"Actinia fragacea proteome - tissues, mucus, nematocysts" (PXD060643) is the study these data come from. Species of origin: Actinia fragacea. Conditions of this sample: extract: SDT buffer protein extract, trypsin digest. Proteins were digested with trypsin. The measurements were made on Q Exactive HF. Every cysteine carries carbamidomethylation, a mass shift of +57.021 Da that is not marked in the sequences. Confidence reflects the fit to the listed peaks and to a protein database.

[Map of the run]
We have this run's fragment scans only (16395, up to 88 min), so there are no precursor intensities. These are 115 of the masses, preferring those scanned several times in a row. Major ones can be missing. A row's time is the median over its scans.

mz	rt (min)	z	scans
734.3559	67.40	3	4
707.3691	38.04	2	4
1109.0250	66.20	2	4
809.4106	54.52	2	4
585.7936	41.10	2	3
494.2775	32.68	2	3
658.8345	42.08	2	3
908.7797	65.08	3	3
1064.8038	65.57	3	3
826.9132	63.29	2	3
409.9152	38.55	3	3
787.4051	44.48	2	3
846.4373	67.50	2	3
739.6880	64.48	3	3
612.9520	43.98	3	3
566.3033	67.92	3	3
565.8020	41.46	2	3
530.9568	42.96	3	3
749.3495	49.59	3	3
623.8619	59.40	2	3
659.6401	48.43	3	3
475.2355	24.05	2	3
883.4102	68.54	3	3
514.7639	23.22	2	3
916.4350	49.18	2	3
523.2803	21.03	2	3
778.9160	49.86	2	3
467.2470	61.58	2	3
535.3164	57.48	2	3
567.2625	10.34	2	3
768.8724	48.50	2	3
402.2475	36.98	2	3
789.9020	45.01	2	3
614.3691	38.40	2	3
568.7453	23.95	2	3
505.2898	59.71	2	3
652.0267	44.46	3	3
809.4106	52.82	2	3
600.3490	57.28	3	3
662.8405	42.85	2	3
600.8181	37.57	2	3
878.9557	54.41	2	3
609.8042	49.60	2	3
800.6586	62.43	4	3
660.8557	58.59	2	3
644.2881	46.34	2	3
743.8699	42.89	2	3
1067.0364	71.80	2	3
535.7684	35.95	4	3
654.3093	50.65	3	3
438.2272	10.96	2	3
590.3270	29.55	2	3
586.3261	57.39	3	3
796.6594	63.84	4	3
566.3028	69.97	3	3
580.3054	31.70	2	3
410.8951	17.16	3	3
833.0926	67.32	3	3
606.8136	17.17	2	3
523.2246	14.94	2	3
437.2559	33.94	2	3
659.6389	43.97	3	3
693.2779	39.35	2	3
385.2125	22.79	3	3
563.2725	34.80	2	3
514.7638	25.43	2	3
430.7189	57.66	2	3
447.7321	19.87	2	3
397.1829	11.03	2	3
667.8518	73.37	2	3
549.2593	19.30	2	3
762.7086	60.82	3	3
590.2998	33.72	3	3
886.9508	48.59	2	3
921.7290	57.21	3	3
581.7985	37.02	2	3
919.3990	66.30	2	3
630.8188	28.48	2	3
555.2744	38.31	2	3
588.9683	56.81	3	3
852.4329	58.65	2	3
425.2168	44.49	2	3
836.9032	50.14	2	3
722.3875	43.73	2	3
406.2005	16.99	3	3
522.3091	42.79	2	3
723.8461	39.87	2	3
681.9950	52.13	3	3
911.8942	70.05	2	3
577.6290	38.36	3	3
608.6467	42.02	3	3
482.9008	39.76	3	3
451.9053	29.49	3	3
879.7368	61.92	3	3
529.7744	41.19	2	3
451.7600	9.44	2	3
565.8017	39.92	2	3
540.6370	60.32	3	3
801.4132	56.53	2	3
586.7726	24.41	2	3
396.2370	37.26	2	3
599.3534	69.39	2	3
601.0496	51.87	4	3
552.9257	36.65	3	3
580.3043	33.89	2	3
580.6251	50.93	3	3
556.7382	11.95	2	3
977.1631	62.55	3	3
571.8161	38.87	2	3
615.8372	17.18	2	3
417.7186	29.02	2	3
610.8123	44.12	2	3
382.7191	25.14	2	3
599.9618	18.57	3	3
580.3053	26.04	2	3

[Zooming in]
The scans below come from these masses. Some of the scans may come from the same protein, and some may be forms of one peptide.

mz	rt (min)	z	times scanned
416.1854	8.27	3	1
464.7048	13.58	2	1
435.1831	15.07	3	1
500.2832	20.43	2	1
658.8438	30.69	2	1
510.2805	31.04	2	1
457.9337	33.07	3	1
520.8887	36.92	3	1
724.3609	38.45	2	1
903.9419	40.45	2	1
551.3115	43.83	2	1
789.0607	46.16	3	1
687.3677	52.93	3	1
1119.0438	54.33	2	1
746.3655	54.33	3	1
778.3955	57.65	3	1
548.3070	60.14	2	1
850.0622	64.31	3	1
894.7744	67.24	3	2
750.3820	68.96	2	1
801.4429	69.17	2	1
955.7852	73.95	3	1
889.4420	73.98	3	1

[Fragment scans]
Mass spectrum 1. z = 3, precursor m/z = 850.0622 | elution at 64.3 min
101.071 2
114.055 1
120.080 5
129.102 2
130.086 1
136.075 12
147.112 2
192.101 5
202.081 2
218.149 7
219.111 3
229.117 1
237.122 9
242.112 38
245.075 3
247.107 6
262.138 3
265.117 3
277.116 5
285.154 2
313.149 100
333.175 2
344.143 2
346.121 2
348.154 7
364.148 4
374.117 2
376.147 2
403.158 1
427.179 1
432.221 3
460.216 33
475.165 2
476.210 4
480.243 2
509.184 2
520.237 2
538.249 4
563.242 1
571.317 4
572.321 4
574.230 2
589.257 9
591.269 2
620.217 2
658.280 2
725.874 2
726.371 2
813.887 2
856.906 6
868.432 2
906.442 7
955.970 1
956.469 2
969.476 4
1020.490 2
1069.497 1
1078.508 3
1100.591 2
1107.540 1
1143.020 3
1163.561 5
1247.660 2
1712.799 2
Match: YTEDEVVSSDFIGHTTSSIFDAK (very strong)
Source protein: Glyceraldehyde-3-phosphate dehydrogenase (LOC116300146, A0A6P8I9T7, Actinia tenebrosa)
Peak labels:
m/z 120.080: immonium F
m/z 129.102: y1-H2O
m/z 130.086: y1-NH3
m/z 136.075: immonium Y
m/z 147.112: y1
m/z 218.149: y2
m/z 237.122: a2
m/z 247.107: b2-H2O
m/z 265.117: b2
m/z 333.175: y3
m/z 344.143: int. DEV
m/z 346.121: int. TED
m/z 374.117: int. EDE
m/z 376.147: b3-H2O
m/z 475.165: int. TEDE
m/z 480.243: y4
m/z 509.184: b4
m/z 620.217: b5-H2O
m/z 856.906: y16^2
m/z 868.432: y8
m/z 906.442: y17^2
m/z 955.970: y18^2
m/z 956.469: y18^2 isotope
m/z 969.476: y9
m/z 1020.490: y19^2
m/z 1069.497: y20-NH3^2
m/z 1163.561: y11
m/z 1712.799: y16

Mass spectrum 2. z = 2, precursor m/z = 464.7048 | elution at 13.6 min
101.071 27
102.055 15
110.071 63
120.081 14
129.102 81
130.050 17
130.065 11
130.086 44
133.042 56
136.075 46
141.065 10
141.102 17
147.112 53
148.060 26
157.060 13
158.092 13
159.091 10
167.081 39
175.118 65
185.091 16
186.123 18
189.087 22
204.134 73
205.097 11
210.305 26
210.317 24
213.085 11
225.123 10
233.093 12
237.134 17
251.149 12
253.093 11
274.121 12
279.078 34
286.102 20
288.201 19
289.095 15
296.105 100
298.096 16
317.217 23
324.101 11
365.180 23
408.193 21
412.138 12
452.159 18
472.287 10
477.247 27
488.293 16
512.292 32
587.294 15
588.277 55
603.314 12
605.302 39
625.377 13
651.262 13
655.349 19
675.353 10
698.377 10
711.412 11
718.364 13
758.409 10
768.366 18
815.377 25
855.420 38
Match: CYQCIGK (very strong)
Source protein: A disintegrin and metalloproteinase with thrombospondin motifs adt-2-like (LOC116287402, A0A6P8H0I0, Actinia tenebrosa)
Peak labels:
m/z 101.071: immonium Q
m/z 129.102: y1-H2O
m/z 130.086: y1-NH3
m/z 133.042: a1
m/z 136.075: immonium Y
m/z 147.112: y1
m/z 186.123: y2-H2O
m/z 204.134: y2
m/z 296.105: a2
m/z 317.217: y3
m/z 324.101: b2
m/z 452.159: b3
m/z 477.247: y4
m/z 588.277: y5-NH3
m/z 605.302: y5
m/z 768.366: y6

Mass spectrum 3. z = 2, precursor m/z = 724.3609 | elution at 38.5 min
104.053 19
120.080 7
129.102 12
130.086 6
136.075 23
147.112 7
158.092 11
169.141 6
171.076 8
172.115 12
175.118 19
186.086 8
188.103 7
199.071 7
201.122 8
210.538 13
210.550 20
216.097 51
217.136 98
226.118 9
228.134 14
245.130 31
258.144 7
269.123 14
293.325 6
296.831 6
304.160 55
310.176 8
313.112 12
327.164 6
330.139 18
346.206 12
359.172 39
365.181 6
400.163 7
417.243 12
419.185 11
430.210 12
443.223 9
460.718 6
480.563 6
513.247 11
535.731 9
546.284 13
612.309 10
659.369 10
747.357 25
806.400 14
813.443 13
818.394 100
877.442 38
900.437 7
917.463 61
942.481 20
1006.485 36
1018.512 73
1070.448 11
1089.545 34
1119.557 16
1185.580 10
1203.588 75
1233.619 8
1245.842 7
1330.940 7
Match: MINATVANTIDER (very strong)
Source protein: Fimbrin (LOC116306387, A0A6P8J2J9, Actinia tenebrosa)
Peak labels:
m/z 104.053: immonium M
m/z 158.092: y1-NH3
m/z 175.118: y1
m/z 186.086: int. NA
m/z 201.122: int. TV
m/z 217.136: a2
m/z 228.134: int. IN
m/z 245.130: b2
m/z 304.160: y2
m/z 359.172: b3
m/z 365.181: y6-H2O^2
m/z 419.185: y3
m/z 430.210: b4
m/z 513.247: b5-H2O
m/z 612.309: b6-H2O
m/z 747.357: y6
m/z 818.394: y7
m/z 900.437: y8-NH3
m/z 917.463: y8
m/z 1018.512: y9
m/z 1089.545: y10
m/z 1185.580: y11-H2O
m/z 1203.588: y11
Probable second peptide in the scan: NTNLEAM(ox)LEAAQK (2+), giving y1 147.112, b2 216.097, b3 330.139, y3 346.206, y4 417.243, b4 443.223, y5 546.284, y6 659.369, y7 806.400, y8 877.442, y9 1006.485, y10 1119.557

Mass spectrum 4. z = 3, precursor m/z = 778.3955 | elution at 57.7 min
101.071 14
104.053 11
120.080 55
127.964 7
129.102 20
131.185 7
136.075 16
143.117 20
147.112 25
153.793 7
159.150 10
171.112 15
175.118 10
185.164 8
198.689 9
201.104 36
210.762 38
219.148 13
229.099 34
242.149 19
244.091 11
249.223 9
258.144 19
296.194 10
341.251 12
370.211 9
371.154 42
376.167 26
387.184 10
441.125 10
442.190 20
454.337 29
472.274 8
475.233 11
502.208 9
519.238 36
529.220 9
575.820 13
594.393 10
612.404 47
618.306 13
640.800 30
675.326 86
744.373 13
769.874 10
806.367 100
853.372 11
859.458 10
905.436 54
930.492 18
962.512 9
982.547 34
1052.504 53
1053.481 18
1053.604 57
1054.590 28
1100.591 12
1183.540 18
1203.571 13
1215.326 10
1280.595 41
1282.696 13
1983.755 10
Match: KVIISAPSADAPMFVMGVNEEK (strong)
Source protein: Glyceraldehyde-3-phosphate dehydrogenase (LOC116300146, A0A6P8I9T7, Actinia tenebrosa)
Peak labels:
m/z 104.053: immonium M
m/z 120.080: immonium F
m/z 129.102: y1-H2O
m/z 147.112: y1
m/z 201.104: int. PM-CO
m/z 229.099: int. PM
m/z 244.091: int. NE
m/z 258.144: y2-H2O
m/z 341.251: b3
m/z 371.154: int. PSAD
m/z 376.167: int. PMF
m/z 387.184: y3-H2O
m/z 442.190: int. PSADA
m/z 454.337: b4
m/z 475.233: int. PMFV
m/z 502.208: y4-NH3
m/z 519.238: y4
m/z 575.820: b12^2
m/z 594.393: b6-H2O
m/z 612.404: b6
m/z 618.306: y5
m/z 640.800: y11^2
m/z 675.326: y6
m/z 806.367: y7
m/z 905.436: y8
m/z 982.547: b10
m/z 1052.504: y9
m/z 1183.540: y10
m/z 1280.595: y11

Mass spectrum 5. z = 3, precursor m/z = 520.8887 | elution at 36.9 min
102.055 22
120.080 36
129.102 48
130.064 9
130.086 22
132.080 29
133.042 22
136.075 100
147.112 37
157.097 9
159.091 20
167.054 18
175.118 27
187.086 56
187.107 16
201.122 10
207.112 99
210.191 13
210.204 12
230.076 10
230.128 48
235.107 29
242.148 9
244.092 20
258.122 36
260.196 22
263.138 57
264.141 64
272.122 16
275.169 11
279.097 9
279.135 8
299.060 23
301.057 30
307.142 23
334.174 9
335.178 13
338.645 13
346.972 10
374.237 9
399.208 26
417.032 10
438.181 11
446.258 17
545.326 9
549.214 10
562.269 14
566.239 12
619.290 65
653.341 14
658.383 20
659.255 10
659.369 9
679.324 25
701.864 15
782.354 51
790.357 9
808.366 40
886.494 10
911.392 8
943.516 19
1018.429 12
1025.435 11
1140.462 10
Match: AWYDNEYGYSHR (very strong)
Source protein: Glyceraldehyde-3-phosphate dehydrogenase (LOC116300146, A0A6P8I9T7, Actinia tenebrosa)
Peak labels:
m/z 102.055: immonium E
m/z 136.075: immonium Y
m/z 159.091: immonium W
m/z 175.118: y1
m/z 230.128: a2
m/z 258.122: b2
m/z 399.208: y3
m/z 562.269: y4
m/z 619.290: y5
m/z 782.354: y6
m/z 911.392: y7
m/z 1025.435: y8
m/z 1140.462: y9

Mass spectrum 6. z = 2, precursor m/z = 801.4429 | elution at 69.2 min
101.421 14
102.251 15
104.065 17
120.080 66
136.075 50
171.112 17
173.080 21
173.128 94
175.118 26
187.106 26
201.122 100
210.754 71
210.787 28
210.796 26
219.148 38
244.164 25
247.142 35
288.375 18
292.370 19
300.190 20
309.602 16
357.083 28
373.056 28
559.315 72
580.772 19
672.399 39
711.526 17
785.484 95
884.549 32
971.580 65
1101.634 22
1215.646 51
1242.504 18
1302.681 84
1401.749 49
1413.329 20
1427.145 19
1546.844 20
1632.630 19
Match: SIVSDESVILGVVER (very strong)
Source protein: Uncharacterized protein LOC116291958 (LOC116291958, A0A6P8HF54, Actinia tenebrosa)
Peak labels:
m/z 171.112: int. LG
m/z 173.128: a2
m/z 175.118: y1
m/z 187.106: int. VS
m/z 201.122: b2
m/z 300.190: b3
m/z 559.315: y5
m/z 672.399: y6
m/z 785.484: y7
m/z 884.549: y8
m/z 971.580: y9
m/z 1215.646: y11
m/z 1302.681: y12
m/z 1401.749: y13

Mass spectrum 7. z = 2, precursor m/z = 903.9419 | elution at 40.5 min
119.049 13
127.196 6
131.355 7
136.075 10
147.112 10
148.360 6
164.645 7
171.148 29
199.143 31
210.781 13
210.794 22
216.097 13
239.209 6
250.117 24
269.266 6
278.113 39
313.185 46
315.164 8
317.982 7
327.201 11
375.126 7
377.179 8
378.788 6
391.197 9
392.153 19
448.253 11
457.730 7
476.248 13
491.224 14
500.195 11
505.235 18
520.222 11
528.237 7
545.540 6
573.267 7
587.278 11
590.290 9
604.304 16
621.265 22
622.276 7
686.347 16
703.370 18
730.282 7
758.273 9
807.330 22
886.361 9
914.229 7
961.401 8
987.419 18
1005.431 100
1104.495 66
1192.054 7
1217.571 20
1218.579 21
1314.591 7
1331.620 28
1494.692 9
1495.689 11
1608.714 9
Match: VVNYNLVTPGETDEEK (very strong)
Source protein: Fimbrin (LOC116306387, A0A6P8J2J9, Actinia tenebrosa)
Peak labels:
m/z 136.075: immonium Y
m/z 147.112: y1
m/z 171.148: a2
m/z 199.143: b2
m/z 250.117: int. NY-CO
m/z 278.113: int. NY
m/z 313.185: b3
m/z 327.201: int. NLV
m/z 377.179: int. VNY
m/z 391.197: int. YNL
m/z 392.153: int. NYN
m/z 448.253: a4
m/z 476.248: b4
m/z 491.224: int. VNYN
m/z 500.195: int. PGETD
m/z 505.235: int. NYNL
m/z 520.222: y4
m/z 573.267: b5-NH3
m/z 590.290: b5
m/z 621.265: y5
m/z 686.347: b6-NH3
m/z 703.370: b6
m/z 807.330: y7
m/z 886.361: y8-H2O
m/z 987.419: y9-H2O
m/z 1005.431: y9
m/z 1104.495: y10
m/z 1217.571: y11
m/z 1218.579: y11 isotope
m/z 1314.591: y12-NH3
m/z 1331.620: y12
m/z 1494.692: y13
m/z 1495.689: y13 isotope
m/z 1608.714: y14

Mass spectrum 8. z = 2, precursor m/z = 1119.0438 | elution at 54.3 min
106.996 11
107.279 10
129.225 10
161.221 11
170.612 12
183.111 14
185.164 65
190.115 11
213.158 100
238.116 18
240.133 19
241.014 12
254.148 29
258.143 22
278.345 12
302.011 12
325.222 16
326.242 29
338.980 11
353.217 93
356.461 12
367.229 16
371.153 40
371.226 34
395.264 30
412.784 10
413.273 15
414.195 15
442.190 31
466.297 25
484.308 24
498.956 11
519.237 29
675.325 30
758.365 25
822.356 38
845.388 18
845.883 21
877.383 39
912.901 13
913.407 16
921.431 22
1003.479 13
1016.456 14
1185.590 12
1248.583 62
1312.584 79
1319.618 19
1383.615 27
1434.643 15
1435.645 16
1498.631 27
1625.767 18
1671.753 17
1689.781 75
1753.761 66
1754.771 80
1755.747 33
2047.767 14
Match: VIISAPSADAPM(ox)FVM(ox)GVNEEK (very strong)
Source protein: Glyceraldehyde-3-phosphate dehydrogenase (LOC116300146, A0A6P8I9T7, Actinia tenebrosa)
Peak labels:
m/z 185.164: a2
m/z 213.158: b2
m/z 258.143: y2-H2O
m/z 326.242: b3
m/z 371.153: int. PSAD
m/z 395.264: b4-H2O
m/z 413.273: b4
m/z 442.190: int. PSADA
m/z 466.297: b5-H2O
m/z 484.308: b5
m/z 519.237: y4
m/z 675.325: y6
m/z 758.365: y7-CH4SO
m/z 822.356: y7
m/z 845.388: y16-CH4SO^2
m/z 845.883: y16-CH4SO^2 isotope
m/z 877.383: y16^2
m/z 912.901: y17^2
m/z 913.407: y17^2 isotope
m/z 921.431: y8
m/z 1248.583: y11-CH4SO
m/z 1312.584: y11
m/z 1319.618: y12-CH4SO
m/z 1383.615: y12
m/z 1434.643: y13-CH4SO
m/z 1435.645: y13-CH4SO isotope
m/z 1498.631: y13
m/z 1753.761: y16
m/z 1754.771: y16 isotope

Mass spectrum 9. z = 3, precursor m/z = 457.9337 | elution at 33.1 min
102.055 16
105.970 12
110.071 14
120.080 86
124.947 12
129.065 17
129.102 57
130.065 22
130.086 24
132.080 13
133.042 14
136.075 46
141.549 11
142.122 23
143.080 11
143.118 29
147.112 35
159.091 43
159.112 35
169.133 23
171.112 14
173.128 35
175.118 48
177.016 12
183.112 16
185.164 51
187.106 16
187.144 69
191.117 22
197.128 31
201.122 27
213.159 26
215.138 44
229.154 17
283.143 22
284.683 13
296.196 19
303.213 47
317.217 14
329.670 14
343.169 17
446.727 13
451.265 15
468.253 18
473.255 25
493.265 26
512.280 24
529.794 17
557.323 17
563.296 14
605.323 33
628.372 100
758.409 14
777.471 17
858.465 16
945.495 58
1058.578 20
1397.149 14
Match: LTVISTEPLDKR (very strong)
Source protein: Uncharacterized protein LOC116291958 (LOC116291958, A0A6P8HF54, Actinia tenebrosa)
Peak labels:
m/z 102.055: immonium E
m/z 175.118: y1
m/z 187.144: a2
m/z 197.128: b2-H2O
m/z 215.138: b2
m/z 296.196: b3-H2O
m/z 303.213: y2
m/z 473.255: y8^2
m/z 529.794: y9^2
m/z 628.372: y5
m/z 858.465: y7
m/z 945.495: y8
m/z 1058.578: y9

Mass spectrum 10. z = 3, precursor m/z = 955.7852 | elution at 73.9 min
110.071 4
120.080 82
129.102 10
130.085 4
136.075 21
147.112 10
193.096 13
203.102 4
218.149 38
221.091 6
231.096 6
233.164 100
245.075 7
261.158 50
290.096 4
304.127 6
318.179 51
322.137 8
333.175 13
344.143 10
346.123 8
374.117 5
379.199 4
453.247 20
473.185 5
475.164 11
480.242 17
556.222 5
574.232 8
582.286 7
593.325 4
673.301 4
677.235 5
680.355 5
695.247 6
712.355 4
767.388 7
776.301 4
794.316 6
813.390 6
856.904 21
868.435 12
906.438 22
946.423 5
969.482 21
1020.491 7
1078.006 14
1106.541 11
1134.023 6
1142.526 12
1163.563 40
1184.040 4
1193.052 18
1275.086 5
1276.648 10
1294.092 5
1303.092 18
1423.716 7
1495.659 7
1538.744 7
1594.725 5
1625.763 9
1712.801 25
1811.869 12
Against scan 1, this peptide measures about 317.17 Da heavier. Recurring here: that scan's y4, y8, y9, y11, y16, y16^2, y17^2 and y19^2. Moved by the same mass: that scan's b2 to 582.286 (b5 here).
Match: FLGYTEDEVVSSDFIGHTTSSIFDAK (very strong)
Source protein: Glyceraldehyde-3-phosphate dehydrogenase (LOC116300146, A0A6P8I9T7, Actinia tenebrosa)
Peak labels:
m/z 110.071: immonium H
m/z 120.080: immonium F
m/z 129.102: y1-H2O
m/z 130.085: y1-NH3
m/z 136.075: immonium Y
m/z 147.112: y1
m/z 193.096: int. GY-CO
m/z 203.102: int. TT
m/z 218.149: y2
m/z 221.091: int. GY
m/z 231.096: int. TE
m/z 233.164: a2
m/z 245.075: int. ED
m/z 261.158: b2
m/z 290.096: int. SSD
m/z 304.127: int. GYT-H2O
m/z 318.179: b3
m/z 322.137: int. GYT
m/z 333.175: y3
m/z 344.143: int. DEV
m/z 346.123: int. TED
m/z 374.117: int. EDE
m/z 473.185: int. EDEV
m/z 475.164: int. TEDE
m/z 480.242: y4
m/z 582.286: b5
m/z 593.325: y5
m/z 680.355: y6
m/z 712.355: y13^2
m/z 767.388: y7
m/z 813.390: y15^2
m/z 856.904: y16^2
m/z 868.435: y8
m/z 906.438: y17^2
m/z 969.482: y9
m/z 1020.491: y19^2
m/z 1078.006: y20^2
m/z 1106.541: y10
m/z 1134.023: y21-NH3^2
m/z 1142.526: y21^2
m/z 1163.563: y11
m/z 1184.040: y22-H2O^2
m/z 1193.052: y22^2
m/z 1276.648: y12
m/z 1294.092: y24-H2O^2
m/z 1303.092: y24^2
m/z 1423.716: y13
m/z 1538.744: y14
m/z 1625.763: y15
m/z 1712.801: y16
m/z 1811.869: y17

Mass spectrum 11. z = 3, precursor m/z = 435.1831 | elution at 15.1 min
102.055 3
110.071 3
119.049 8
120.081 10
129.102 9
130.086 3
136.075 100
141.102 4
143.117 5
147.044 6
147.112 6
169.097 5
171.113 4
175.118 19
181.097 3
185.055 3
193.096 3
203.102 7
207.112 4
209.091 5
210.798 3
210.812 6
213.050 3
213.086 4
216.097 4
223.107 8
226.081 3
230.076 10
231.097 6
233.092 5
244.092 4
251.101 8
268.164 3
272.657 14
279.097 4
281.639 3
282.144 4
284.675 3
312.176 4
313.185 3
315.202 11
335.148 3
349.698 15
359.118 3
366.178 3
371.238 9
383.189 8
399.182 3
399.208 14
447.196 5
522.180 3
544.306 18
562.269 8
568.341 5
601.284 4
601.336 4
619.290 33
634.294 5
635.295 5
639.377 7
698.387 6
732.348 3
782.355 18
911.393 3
Relative to scan 5, this peptide measures about 257.12 Da lighter. The peaks in common include scan 5's y1, y3, y4, y5, y6 and y7.
Match: YDNEYGYSHR (very strong)
Source protein: Glyceraldehyde-3-phosphate dehydrogenase (LOC116300146, A0A6P8I9T7, Actinia tenebrosa)
Peak labels:
m/z 102.055: immonium E
m/z 110.071: immonium H
m/z 136.075: immonium Y
m/z 175.118: y1
m/z 216.097: int. NE-CO
m/z 226.081: int. NE-H2O
m/z 230.076: int. DN
m/z 244.092: int. NE
m/z 251.101: a2
m/z 279.097: b2
m/z 281.639: y4^2
m/z 312.176: y2
m/z 359.118: int. DNE
m/z 399.208: y3
m/z 447.196: y7-H2O^2
m/z 522.180: b4
m/z 562.269: y4
m/z 601.284: y5-H2O
m/z 619.290: y5
m/z 782.355: y6
m/z 911.393: y7

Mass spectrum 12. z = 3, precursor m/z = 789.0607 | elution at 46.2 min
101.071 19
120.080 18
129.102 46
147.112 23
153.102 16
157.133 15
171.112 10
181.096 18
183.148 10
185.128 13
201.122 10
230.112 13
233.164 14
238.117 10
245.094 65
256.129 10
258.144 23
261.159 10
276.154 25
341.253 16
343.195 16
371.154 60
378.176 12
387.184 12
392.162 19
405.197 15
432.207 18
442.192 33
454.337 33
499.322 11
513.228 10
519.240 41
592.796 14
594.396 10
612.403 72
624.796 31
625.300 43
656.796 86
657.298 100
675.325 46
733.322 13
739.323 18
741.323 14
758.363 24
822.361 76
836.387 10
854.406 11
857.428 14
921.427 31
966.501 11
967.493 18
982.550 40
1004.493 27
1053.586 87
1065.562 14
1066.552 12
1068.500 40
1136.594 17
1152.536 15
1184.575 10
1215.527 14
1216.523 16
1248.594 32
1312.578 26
Compared with scan 4, the neutral mass is about 32.00 Da heavier. Shared peaks include that scan's b3, b4, b6, b10, y1, y4 and y6. Moved by the same mass, divided by the ion's charge: scan 4's y10 to 1215.527, y11 to 1312.578, y11^2 to 656.796.
Match: KVIISAPSADAPM(ox)FVM(ox)GVNEEK (very strong)
Source protein: Glyceraldehyde-3-phosphate dehydrogenase (LOC116300146, A0A6P8I9T7, Actinia tenebrosa)
Peak labels:
m/z 120.080: immonium F
m/z 129.102: y1-H2O
m/z 147.112: y1
m/z 201.122: int. IS
m/z 238.117: int. SAP-H2O
m/z 245.094: int. PM(ox)
m/z 256.129: int. SAP
m/z 258.144: y2-H2O
m/z 276.154: y2
m/z 341.253: b3
m/z 371.154: int. PSAD
m/z 387.184: y3-H2O
m/z 392.162: int. PM(ox)F
m/z 405.197: y3
m/z 442.192: int. PSADA
m/z 454.337: b4
m/z 519.240: y4
m/z 594.396: b6-H2O
m/z 612.403: b6
m/z 624.796: y11-CH4SO^2
m/z 625.300: y11-CH4SO^2 isotope
m/z 656.796: y11^2
m/z 657.298: y11^2 isotope
m/z 675.325: y6
m/z 741.323: y13-NH3^2
m/z 758.363: y7-CH4SO
m/z 822.361: y7
m/z 857.428: y8-CH4SO
m/z 921.427: y8
m/z 982.550: b10
m/z 1004.493: y9-CH4SO
m/z 1053.586: b11
m/z 1068.500: y9
m/z 1215.527: y10
m/z 1216.523: y10 isotope
m/z 1312.578: y11

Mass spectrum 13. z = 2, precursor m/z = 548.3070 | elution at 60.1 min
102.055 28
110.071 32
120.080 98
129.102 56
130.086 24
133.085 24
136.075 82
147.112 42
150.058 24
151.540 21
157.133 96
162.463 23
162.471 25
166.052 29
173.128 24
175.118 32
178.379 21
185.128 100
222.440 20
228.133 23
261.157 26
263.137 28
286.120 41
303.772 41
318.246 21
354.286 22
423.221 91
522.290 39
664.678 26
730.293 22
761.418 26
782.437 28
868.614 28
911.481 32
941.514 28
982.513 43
Match: LAEFLVFEK (very strong)
Source protein: Uncharacterized protein LOC116291958 (LOC116291958, A0A6P8HF54, Actinia tenebrosa)
Peak labels:
m/z 102.055: immonium E
m/z 120.080: immonium F
m/z 129.102: y1-H2O
m/z 130.086: y1-NH3
m/z 147.112: y1
m/z 157.133: a2
m/z 185.128: b2
m/z 261.157: int. FL
m/z 423.221: y3
m/z 522.290: y4
m/z 782.437: y6
m/z 911.481: y7
m/z 982.513: y8

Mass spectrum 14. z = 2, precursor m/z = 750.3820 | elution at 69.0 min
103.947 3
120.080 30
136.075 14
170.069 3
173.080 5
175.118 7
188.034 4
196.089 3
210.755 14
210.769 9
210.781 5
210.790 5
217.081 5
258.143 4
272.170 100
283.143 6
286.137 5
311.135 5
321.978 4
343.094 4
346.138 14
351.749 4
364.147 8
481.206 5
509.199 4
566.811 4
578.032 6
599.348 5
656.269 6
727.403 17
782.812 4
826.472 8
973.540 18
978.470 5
Match: ESFYFVQIVDPR (very strong)
Source protein: Serine/threonine-protein phosphatase CPPED1-like (LOC116295662, A0A6P8HVP6, Actinia tenebrosa)
Peak labels:
m/z 120.080: immonium F
m/z 136.075: immonium Y
m/z 175.118: y1
m/z 217.081: b2
m/z 272.170: y2
m/z 283.143: int. FY-CO
m/z 311.135: int. FY
m/z 346.138: b3-H2O
m/z 364.147: b3
m/z 509.199: b4-H2O
m/z 599.348: y5
m/z 656.269: b5-H2O
m/z 727.403: y6
m/z 826.472: y7
m/z 973.540: y8

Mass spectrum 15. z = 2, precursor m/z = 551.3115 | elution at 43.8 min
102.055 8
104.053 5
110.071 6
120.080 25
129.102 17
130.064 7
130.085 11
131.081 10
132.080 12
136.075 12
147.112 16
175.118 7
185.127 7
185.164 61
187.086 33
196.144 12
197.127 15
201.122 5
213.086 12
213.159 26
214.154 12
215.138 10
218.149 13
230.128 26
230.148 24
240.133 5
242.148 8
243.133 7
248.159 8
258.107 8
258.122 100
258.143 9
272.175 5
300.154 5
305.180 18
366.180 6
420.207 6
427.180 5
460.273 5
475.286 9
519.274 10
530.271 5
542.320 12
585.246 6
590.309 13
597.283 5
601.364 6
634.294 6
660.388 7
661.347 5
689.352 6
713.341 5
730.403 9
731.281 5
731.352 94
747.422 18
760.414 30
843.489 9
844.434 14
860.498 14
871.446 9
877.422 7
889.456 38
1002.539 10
Match: VLEGLDNLTK (very strong)
Source protein: Protein phosphatase 1 regulatory subunit 7-like (LOC116304666, A0A6P8IW43, Actinia tenebrosa)
Peak labels:
m/z 102.055: immonium E
m/z 129.102: y1-H2O
m/z 130.085: y1-NH3
m/z 147.112: y1
m/z 185.164: a2
m/z 213.159: b2
m/z 230.148: y2-H2O
m/z 248.159: y2
m/z 300.154: int. LEG
m/z 475.286: y4
m/z 590.309: y5
m/z 760.414: y7
m/z 871.446: y8-H2O
m/z 889.456: y8
m/z 1002.539: y9
Probable second peptide in the scan: AWIPDVDGTK (2+), giving b2 258.122, y3 305.180, y4 420.207, y5 519.274, y7 731.352, y8 844.434

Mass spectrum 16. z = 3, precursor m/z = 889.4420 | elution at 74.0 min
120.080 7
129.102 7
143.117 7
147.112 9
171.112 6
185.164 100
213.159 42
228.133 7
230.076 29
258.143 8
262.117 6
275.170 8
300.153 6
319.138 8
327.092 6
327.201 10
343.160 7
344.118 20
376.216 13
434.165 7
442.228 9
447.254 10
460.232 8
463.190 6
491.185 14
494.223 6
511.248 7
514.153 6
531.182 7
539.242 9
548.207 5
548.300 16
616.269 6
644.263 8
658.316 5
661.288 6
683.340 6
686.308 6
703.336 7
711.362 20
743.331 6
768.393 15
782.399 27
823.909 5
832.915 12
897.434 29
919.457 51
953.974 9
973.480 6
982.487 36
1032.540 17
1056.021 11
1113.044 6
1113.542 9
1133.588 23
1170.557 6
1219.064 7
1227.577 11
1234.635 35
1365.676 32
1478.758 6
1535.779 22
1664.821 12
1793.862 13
Match: VINDNFGIEEGLMTTIHAYTATQK (very strong)
Source protein: Glyceraldehyde-3-phosphate dehydrogenase (LOC116300146, A0A6P8I9T7, Actinia tenebrosa)
Peak labels:
m/z 120.080: immonium F
m/z 129.102: y1-H2O
m/z 143.117: int. GI-CO
m/z 147.112: y1
m/z 171.112: int. GI
m/z 185.164: a2
m/z 213.159: b2
m/z 228.133: int. IN
m/z 230.076: int. ND
m/z 258.143: y2-NH3
m/z 262.117: int. NF
m/z 275.170: y2
m/z 300.153: int. GIE
m/z 319.138: int. NFG
m/z 327.201: b3
m/z 343.160: int. IND
m/z 344.118: int. NDN
m/z 376.216: y3
m/z 434.165: int. DNFG
m/z 442.228: b4
m/z 447.254: y4
m/z 460.232: y8^2
m/z 491.185: int. NDNF
m/z 539.242: b5-NH3
m/z 548.300: y5
m/z 683.340: y12^2
m/z 686.308: b6-NH3
m/z 703.336: b6
m/z 711.362: y6
m/z 743.331: b7-NH3
m/z 768.393: y14^2
m/z 782.399: y7
m/z 823.909: y15-H2O^2
m/z 832.915: y15^2
m/z 897.434: y16^2
m/z 919.457: y8
m/z 953.974: y17^2
m/z 973.480: y18-H2O^2
m/z 982.487: y18^2
m/z 1032.540: y9
m/z 1056.021: y19^2
m/z 1113.044: y20^2
m/z 1113.542: y20^2 isotope
m/z 1133.588: y10
m/z 1170.557: y21^2
m/z 1219.064: y22-NH3^2
m/z 1227.577: y22^2
m/z 1234.635: y11
m/z 1365.676: y12
m/z 1478.758: y13
m/z 1535.779: y14
m/z 1664.821: y15
m/z 1793.862: y16

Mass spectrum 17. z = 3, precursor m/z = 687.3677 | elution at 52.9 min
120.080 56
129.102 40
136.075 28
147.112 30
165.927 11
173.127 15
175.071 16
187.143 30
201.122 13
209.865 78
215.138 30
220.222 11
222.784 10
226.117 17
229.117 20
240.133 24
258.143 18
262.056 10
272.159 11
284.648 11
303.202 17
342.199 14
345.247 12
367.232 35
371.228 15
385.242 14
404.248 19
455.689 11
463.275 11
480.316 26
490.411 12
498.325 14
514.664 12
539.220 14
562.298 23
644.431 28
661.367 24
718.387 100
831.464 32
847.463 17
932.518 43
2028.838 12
Match: EKLPDNQGFVTLGVGCVVK (very strong)
Source protein: Uncharacterized protein LOC116291958 (LOC116291958, A0A6P8HF54, Actinia tenebrosa)
Peak labels:
m/z 120.080: immonium F
m/z 129.102: y1-H2O
m/z 147.112: y1
m/z 173.127: y3^2
m/z 240.133: b2-H2O
m/z 258.143: b2
m/z 272.159: int. TLG
m/z 345.247: y3
m/z 371.228: b3
m/z 562.298: y5
m/z 661.367: y6
m/z 718.387: y7
m/z 831.464: y8
m/z 932.518: y9

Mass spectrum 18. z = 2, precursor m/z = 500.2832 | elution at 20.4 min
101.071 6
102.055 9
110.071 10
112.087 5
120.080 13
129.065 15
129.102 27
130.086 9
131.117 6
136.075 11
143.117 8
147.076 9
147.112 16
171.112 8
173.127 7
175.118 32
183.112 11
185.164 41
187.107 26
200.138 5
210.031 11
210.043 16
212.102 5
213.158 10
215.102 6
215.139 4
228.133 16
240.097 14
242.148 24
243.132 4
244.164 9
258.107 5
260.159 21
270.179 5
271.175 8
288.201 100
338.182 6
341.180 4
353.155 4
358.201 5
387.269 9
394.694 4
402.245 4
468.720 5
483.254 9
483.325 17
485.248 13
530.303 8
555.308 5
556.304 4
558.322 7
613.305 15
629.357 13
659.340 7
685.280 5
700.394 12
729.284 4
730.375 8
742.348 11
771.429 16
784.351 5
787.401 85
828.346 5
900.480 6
Match: VIGAEQGGLR (very strong)
Source protein: Heat shock factor protein-like isoform X1 (LOC116305382, A0A6P8IV04, Actinia tenebrosa)
Peak labels:
m/z 101.071: immonium Q
m/z 102.055: immonium E
m/z 112.087: immonium R-NH3
m/z 175.118: y1
m/z 185.164: a2
m/z 213.158: b2
m/z 228.133: int. GGL
m/z 240.097: int. GAE-H2O
m/z 242.148: int. IGA
m/z 258.107: int. GAE
m/z 270.179: b3
m/z 271.175: y2-NH3
m/z 288.201: y2
m/z 402.245: y4
m/z 530.303: y5
m/z 659.340: y6
m/z 730.375: y7
m/z 787.401: y8
m/z 900.480: y9

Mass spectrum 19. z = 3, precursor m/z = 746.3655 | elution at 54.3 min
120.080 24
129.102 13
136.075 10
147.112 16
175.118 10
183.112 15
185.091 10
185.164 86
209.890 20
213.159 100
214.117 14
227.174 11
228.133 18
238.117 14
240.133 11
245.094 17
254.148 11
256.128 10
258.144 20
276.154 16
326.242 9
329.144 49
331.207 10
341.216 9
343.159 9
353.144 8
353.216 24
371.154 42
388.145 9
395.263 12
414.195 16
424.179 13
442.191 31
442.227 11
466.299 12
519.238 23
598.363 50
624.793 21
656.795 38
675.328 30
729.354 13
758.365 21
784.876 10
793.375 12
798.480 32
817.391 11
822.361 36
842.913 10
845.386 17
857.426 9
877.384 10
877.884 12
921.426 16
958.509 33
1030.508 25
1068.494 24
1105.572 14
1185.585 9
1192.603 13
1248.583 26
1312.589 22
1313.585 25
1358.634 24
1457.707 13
The same neutral mass as scan 8, in a different charge state and at about the same time. Shared peaks include that scan's b2, b3, y4, y6, y7, y8, y11 and y16^2.
Match: VIISAPSADAPM(ox)FVM(ox)GVNEEK (very strong)
Source protein: Glyceraldehyde-3-phosphate dehydrogenase (LOC116300146, A0A6P8I9T7, Actinia tenebrosa)
Peak labels:
m/z 120.080: immonium F
m/z 129.102: y1-H2O
m/z 147.112: y1
m/z 185.164: a2
m/z 213.159: b2
m/z 238.117: int. SAP-H2O
m/z 256.128: int. SAP
m/z 258.144: y2-H2O
m/z 276.154: y2
m/z 326.242: b3
m/z 343.159: int. VNE
m/z 371.154: int. PSAD
m/z 395.263: b4-H2O
m/z 442.191: int. PSADA
m/z 466.299: b5-H2O
m/z 519.238: y4
m/z 624.793: y11-CH4SO^2
m/z 656.795: y11^2
m/z 675.328: y6
m/z 758.365: y7-CH4SO
m/z 822.361: y7
m/z 845.386: y16-CH4SO^2
m/z 857.426: y8-CH4SO
m/z 877.384: y16^2
m/z 877.884: y16^2 isotope
m/z 921.426: y8
m/z 1068.494: y9
m/z 1248.583: y11-CH4SO
m/z 1312.589: y11
m/z 1313.585: y11 isotope

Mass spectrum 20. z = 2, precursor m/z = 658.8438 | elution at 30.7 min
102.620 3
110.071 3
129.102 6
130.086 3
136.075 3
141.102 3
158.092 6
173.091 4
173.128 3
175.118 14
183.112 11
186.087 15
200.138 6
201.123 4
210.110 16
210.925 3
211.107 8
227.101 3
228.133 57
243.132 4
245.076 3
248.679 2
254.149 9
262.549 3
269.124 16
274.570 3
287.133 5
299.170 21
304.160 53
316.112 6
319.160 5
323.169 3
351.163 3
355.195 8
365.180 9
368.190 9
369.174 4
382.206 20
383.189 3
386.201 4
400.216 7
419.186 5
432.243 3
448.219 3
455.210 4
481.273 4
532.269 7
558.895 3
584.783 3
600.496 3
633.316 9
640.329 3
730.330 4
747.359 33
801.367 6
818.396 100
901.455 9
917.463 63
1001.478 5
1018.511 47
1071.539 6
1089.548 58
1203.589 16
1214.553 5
Compared with scan 3, the neutral mass is about 131.03 Da lighter. Recurring here: scan 3's y2, y3, y6, y7, y8, y9, y10 and y11. Shifted by that mass: that scan's b3 to 228.133 (b2 here), b4 to 299.170 (b3 here).
Match: INATVANTIDER (very strong)
Source protein: Fimbrin (LOC116306387, A0A6P8J2J9, Actinia tenebrosa)
Peak labels:
m/z 158.092: y1-NH3
m/z 173.091: int. AT
m/z 173.128: int. TV-CO
m/z 175.118: y1
m/z 183.112: int. TV-H2O
m/z 186.087: int. NA
m/z 200.138: a2
m/z 201.123: int. TV
m/z 211.107: b2-NH3
m/z 228.133: b2
m/z 245.076: int. DE
m/z 287.133: y2-NH3
m/z 299.170: b3
m/z 304.160: y2
m/z 365.180: y6-H2O^2
m/z 382.206: b4-H2O
m/z 383.189: b4-NH3
m/z 386.201: int. NATV
m/z 400.216: b4
m/z 419.186: y3
m/z 481.273: b5-H2O
m/z 532.269: y4
m/z 633.316: y5
m/z 730.330: y6-NH3
m/z 747.359: y6
m/z 801.367: y7-NH3
m/z 818.396: y7
m/z 917.463: y8
m/z 1001.478: y9-NH3
m/z 1018.511: y9
m/z 1071.539: y10-H2O
m/z 1089.548: y10
m/z 1203.589: y11

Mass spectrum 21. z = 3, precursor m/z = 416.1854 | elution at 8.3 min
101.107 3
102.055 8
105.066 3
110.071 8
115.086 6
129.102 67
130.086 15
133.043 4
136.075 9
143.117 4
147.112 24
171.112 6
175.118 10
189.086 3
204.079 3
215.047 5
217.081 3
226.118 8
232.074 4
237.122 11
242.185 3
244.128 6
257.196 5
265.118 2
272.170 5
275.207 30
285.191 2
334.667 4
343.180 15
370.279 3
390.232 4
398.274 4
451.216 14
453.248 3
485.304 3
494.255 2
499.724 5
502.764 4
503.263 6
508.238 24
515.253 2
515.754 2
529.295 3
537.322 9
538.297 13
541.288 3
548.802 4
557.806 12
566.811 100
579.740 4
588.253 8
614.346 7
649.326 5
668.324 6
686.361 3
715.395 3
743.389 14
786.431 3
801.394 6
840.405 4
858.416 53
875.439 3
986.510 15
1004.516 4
Match: ACNSEPCRPR (very strong)
Source protein: A disintegrin and metalloproteinase with thrombospondin motifs adt-2-like (LOC116287402, A0A6P8H0I0, Actinia tenebrosa)
Peak labels:
m/z 102.055: immonium E
m/z 133.043: immonium C(cam)
m/z 175.118: y1
m/z 204.079: a2
m/z 232.074: b2
m/z 272.170: y2
m/z 334.667: y5-NH3^2
m/z 343.180: y5^2
m/z 451.216: y7^2
m/z 499.724: y8-NH3^2
m/z 508.238: y8^2
m/z 579.740: y9-NH3^2
m/z 588.253: y9^2
m/z 668.324: y5-NH3

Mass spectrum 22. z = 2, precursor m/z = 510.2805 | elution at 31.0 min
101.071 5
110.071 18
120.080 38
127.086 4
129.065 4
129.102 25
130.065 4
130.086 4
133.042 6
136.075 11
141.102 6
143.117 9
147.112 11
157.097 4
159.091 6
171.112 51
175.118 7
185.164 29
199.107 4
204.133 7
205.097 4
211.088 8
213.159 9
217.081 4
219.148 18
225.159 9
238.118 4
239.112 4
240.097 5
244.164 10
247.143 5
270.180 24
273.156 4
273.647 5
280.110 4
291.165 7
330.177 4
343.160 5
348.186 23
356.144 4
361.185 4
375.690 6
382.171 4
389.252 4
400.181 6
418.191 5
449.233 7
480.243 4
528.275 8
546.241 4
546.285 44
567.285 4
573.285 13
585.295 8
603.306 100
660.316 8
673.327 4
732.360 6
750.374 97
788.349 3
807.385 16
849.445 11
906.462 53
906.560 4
Match: IGVFGPTGSGK (very strong)
Source protein: Uncharacterized protein LOC116304714 (LOC116304714, A0A6P8ITV1, Actinia tenebrosa)
Peak labels:
m/z 120.080: immonium F
m/z 129.102: y1-H2O
m/z 130.086: y1-NH3
m/z 143.117: a2
m/z 147.112: y1
m/z 157.097: int. GV
m/z 171.112: b2
m/z 199.107: int. PT
m/z 204.133: y2
m/z 205.097: int. FG
m/z 219.148: int. VF-CO
m/z 247.143: int. VF
m/z 270.180: b3
m/z 273.156: y3-H2O
m/z 273.647: y6^2
m/z 291.165: y3
m/z 330.177: y4-H2O
m/z 343.160: int. PTGS
m/z 348.186: y4
m/z 361.185: int. GVFG
m/z 375.690: y8^2
m/z 400.181: int. PTGSG
m/z 449.233: y5
m/z 528.275: y6-H2O
m/z 546.285: y6
m/z 585.295: y7-H2O
m/z 603.306: y7
m/z 732.360: y8-H2O
m/z 750.374: y8
m/z 849.445: y9
m/z 906.462: y10

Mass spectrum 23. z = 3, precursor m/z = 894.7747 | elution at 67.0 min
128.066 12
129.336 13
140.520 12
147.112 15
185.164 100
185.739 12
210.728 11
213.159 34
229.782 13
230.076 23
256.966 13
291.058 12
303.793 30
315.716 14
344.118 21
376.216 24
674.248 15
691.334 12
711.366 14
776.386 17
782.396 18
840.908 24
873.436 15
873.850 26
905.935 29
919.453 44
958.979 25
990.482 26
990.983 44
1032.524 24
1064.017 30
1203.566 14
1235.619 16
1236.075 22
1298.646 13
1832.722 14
Compared with scan 16, this peptide measures about 16.00 Da heavier. Shared peaks include that scan's b2, y1, y3, y6, y7, y8 and y9. Moved by the same mass, divided by the ion's charge: that scan's y12^2 to 691.334, y14^2 to 776.386, y15^2 to 840.908, y18^2 to 990.482, y19^2 to 1064.017.
Match: VINDNFGIEEGLM(ox)TTIHAYTATQK (very strong)
Source protein: Glyceraldehyde-3-phosphate dehydrogenase (LOC116300146, A0A6P8I9T7, Actinia tenebrosa)
Peak labels:
m/z 147.112: y1
m/z 185.164: a2
m/z 213.159: b2
m/z 230.076: int. ND
m/z 344.118: int. NDN
m/z 376.216: y3
m/z 691.334: y12^2
m/z 711.366: y6
m/z 776.386: y14^2
m/z 782.396: y7
m/z 840.908: y15^2
m/z 873.436: b8
m/z 919.453: y8
m/z 990.482: y18^2
m/z 990.983: y18^2 isotope
m/z 1032.524: y9
m/z 1064.017: y19^2

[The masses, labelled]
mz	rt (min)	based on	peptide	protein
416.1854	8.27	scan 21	ACNSEPCRPR	A disintegrin and metalloproteinase with thrombospondin motifs adt-2-like (A0A6P8H0I0)
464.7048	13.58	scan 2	CYQCIGK	A disintegrin and metalloproteinase with thrombospondin motifs adt-2-like (A0A6P8H0I0)
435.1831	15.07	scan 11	YDNEYGYSHR	Glyceraldehyde-3-phosphate dehydrogenase (A0A6P8I9T7)
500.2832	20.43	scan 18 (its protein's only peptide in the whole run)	VIGAEQGGLR	Heat shock factor protein-like isoform X1 (A0A6P8IV04) (rests on one peptide)
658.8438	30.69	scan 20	INATVANTIDER	Fimbrin (A0A6P8J2J9)
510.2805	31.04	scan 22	IGVFGPTGSGK	Uncharacterized protein LOC116304714 (A0A6P8ITV1)
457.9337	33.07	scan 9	LTVISTEPLDKR	Uncharacterized protein LOC116291958 (A0A6P8HF54)
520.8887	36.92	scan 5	AWYDNEYGYSHR	Glyceraldehyde-3-phosphate dehydrogenase (A0A6P8I9T7)
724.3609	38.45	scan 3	MINATVANTIDER	Fimbrin (A0A6P8J2J9)
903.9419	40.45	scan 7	VVNYNLVTPGETDEEK	Fimbrin (A0A6P8J2J9)
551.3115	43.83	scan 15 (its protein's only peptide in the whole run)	VLEGLDNLTK	Protein phosphatase 1 regulatory subunit 7-like (A0A6P8IW43) (rests on one peptide)
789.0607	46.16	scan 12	KVIISAPSADAPM(ox)FVM(ox)GVNEEK	Glyceraldehyde-3-phosphate dehydrogenase (A0A6P8I9T7)
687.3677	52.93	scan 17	EKLPDNQGFVTLGVGCVVK	Uncharacterized protein LOC116291958 (A0A6P8HF54)
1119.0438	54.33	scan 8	VIISAPSADAPM(ox)FVM(ox)GVNEEK	Glyceraldehyde-3-phosphate dehydrogenase (A0A6P8I9T7)
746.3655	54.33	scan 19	VIISAPSADAPM(ox)FVM(ox)GVNEEK	Glyceraldehyde-3-phosphate dehydrogenase (A0A6P8I9T7)
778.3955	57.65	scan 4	KVIISAPSADAPMFVMGVNEEK	Glyceraldehyde-3-phosphate dehydrogenase (A0A6P8I9T7)
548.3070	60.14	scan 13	LAEFLVFEK	Uncharacterized protein LOC116291958 (A0A6P8HF54)
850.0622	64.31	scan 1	YTEDEVVSSDFIGHTTSSIFDAK	Glyceraldehyde-3-phosphate dehydrogenase (A0A6P8I9T7)
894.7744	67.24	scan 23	VINDNFGIEEGLM(ox)TTIHAYTATQK	Glyceraldehyde-3-phosphate dehydrogenase (A0A6P8I9T7)
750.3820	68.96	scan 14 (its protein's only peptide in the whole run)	ESFYFVQIVDPR	Serine/threonine-protein phosphatase CPPED1-like (A0A6P8HVP6) (rests on one peptide)
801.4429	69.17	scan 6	SIVSDESVILGVVER	Uncharacterized protein LOC116291958 (A0A6P8HF54)
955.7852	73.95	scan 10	FLGYTEDEVVSSDFIGHTTSSIFDAK	Glyceraldehyde-3-phosphate dehydrogenase (A0A6P8I9T7)
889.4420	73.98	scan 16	VINDNFGIEEGLMTTIHAYTATQK	Glyceraldehyde-3-phosphate dehydrogenase (A0A6P8I9T7)

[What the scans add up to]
- Scans 1, 4, 5, 8, 10, 11, 12, 16, 19 and 23: 7 peptides of Glyceraldehyde-3-phosphate dehydrogenase (LOC116300146, A0A6P8I9T7, Actinia tenebrosa). These scans cover residues 117-138, 162-185, 273-298 and 312-323 of its 335 residues.
- Scans 2 and 21: 2 peptides of A disintegrin and metalloproteinase with thrombospondin motifs adt-2-like (LOC116287402, A0A6P8H0I0, Actinia tenebrosa). These scans cover residues 221-230 and 243-249 of its 344 residues.
- Scans 3, 7 and 20: 3 peptides of Fimbrin (LOC116306387, A0A6P8J2J9, Actinia tenebrosa). These scans cover residues 200-212 and 601-616 of its 676 residues.
- Scans 6, 9, 13 and 17: 4 peptides of Uncharacterized protein LOC116291958 (LOC116291958, A0A6P8HF54, Actinia tenebrosa). These scans cover residues 13-31, 66-74, 110-121 and 841-855 of its 1076 residues.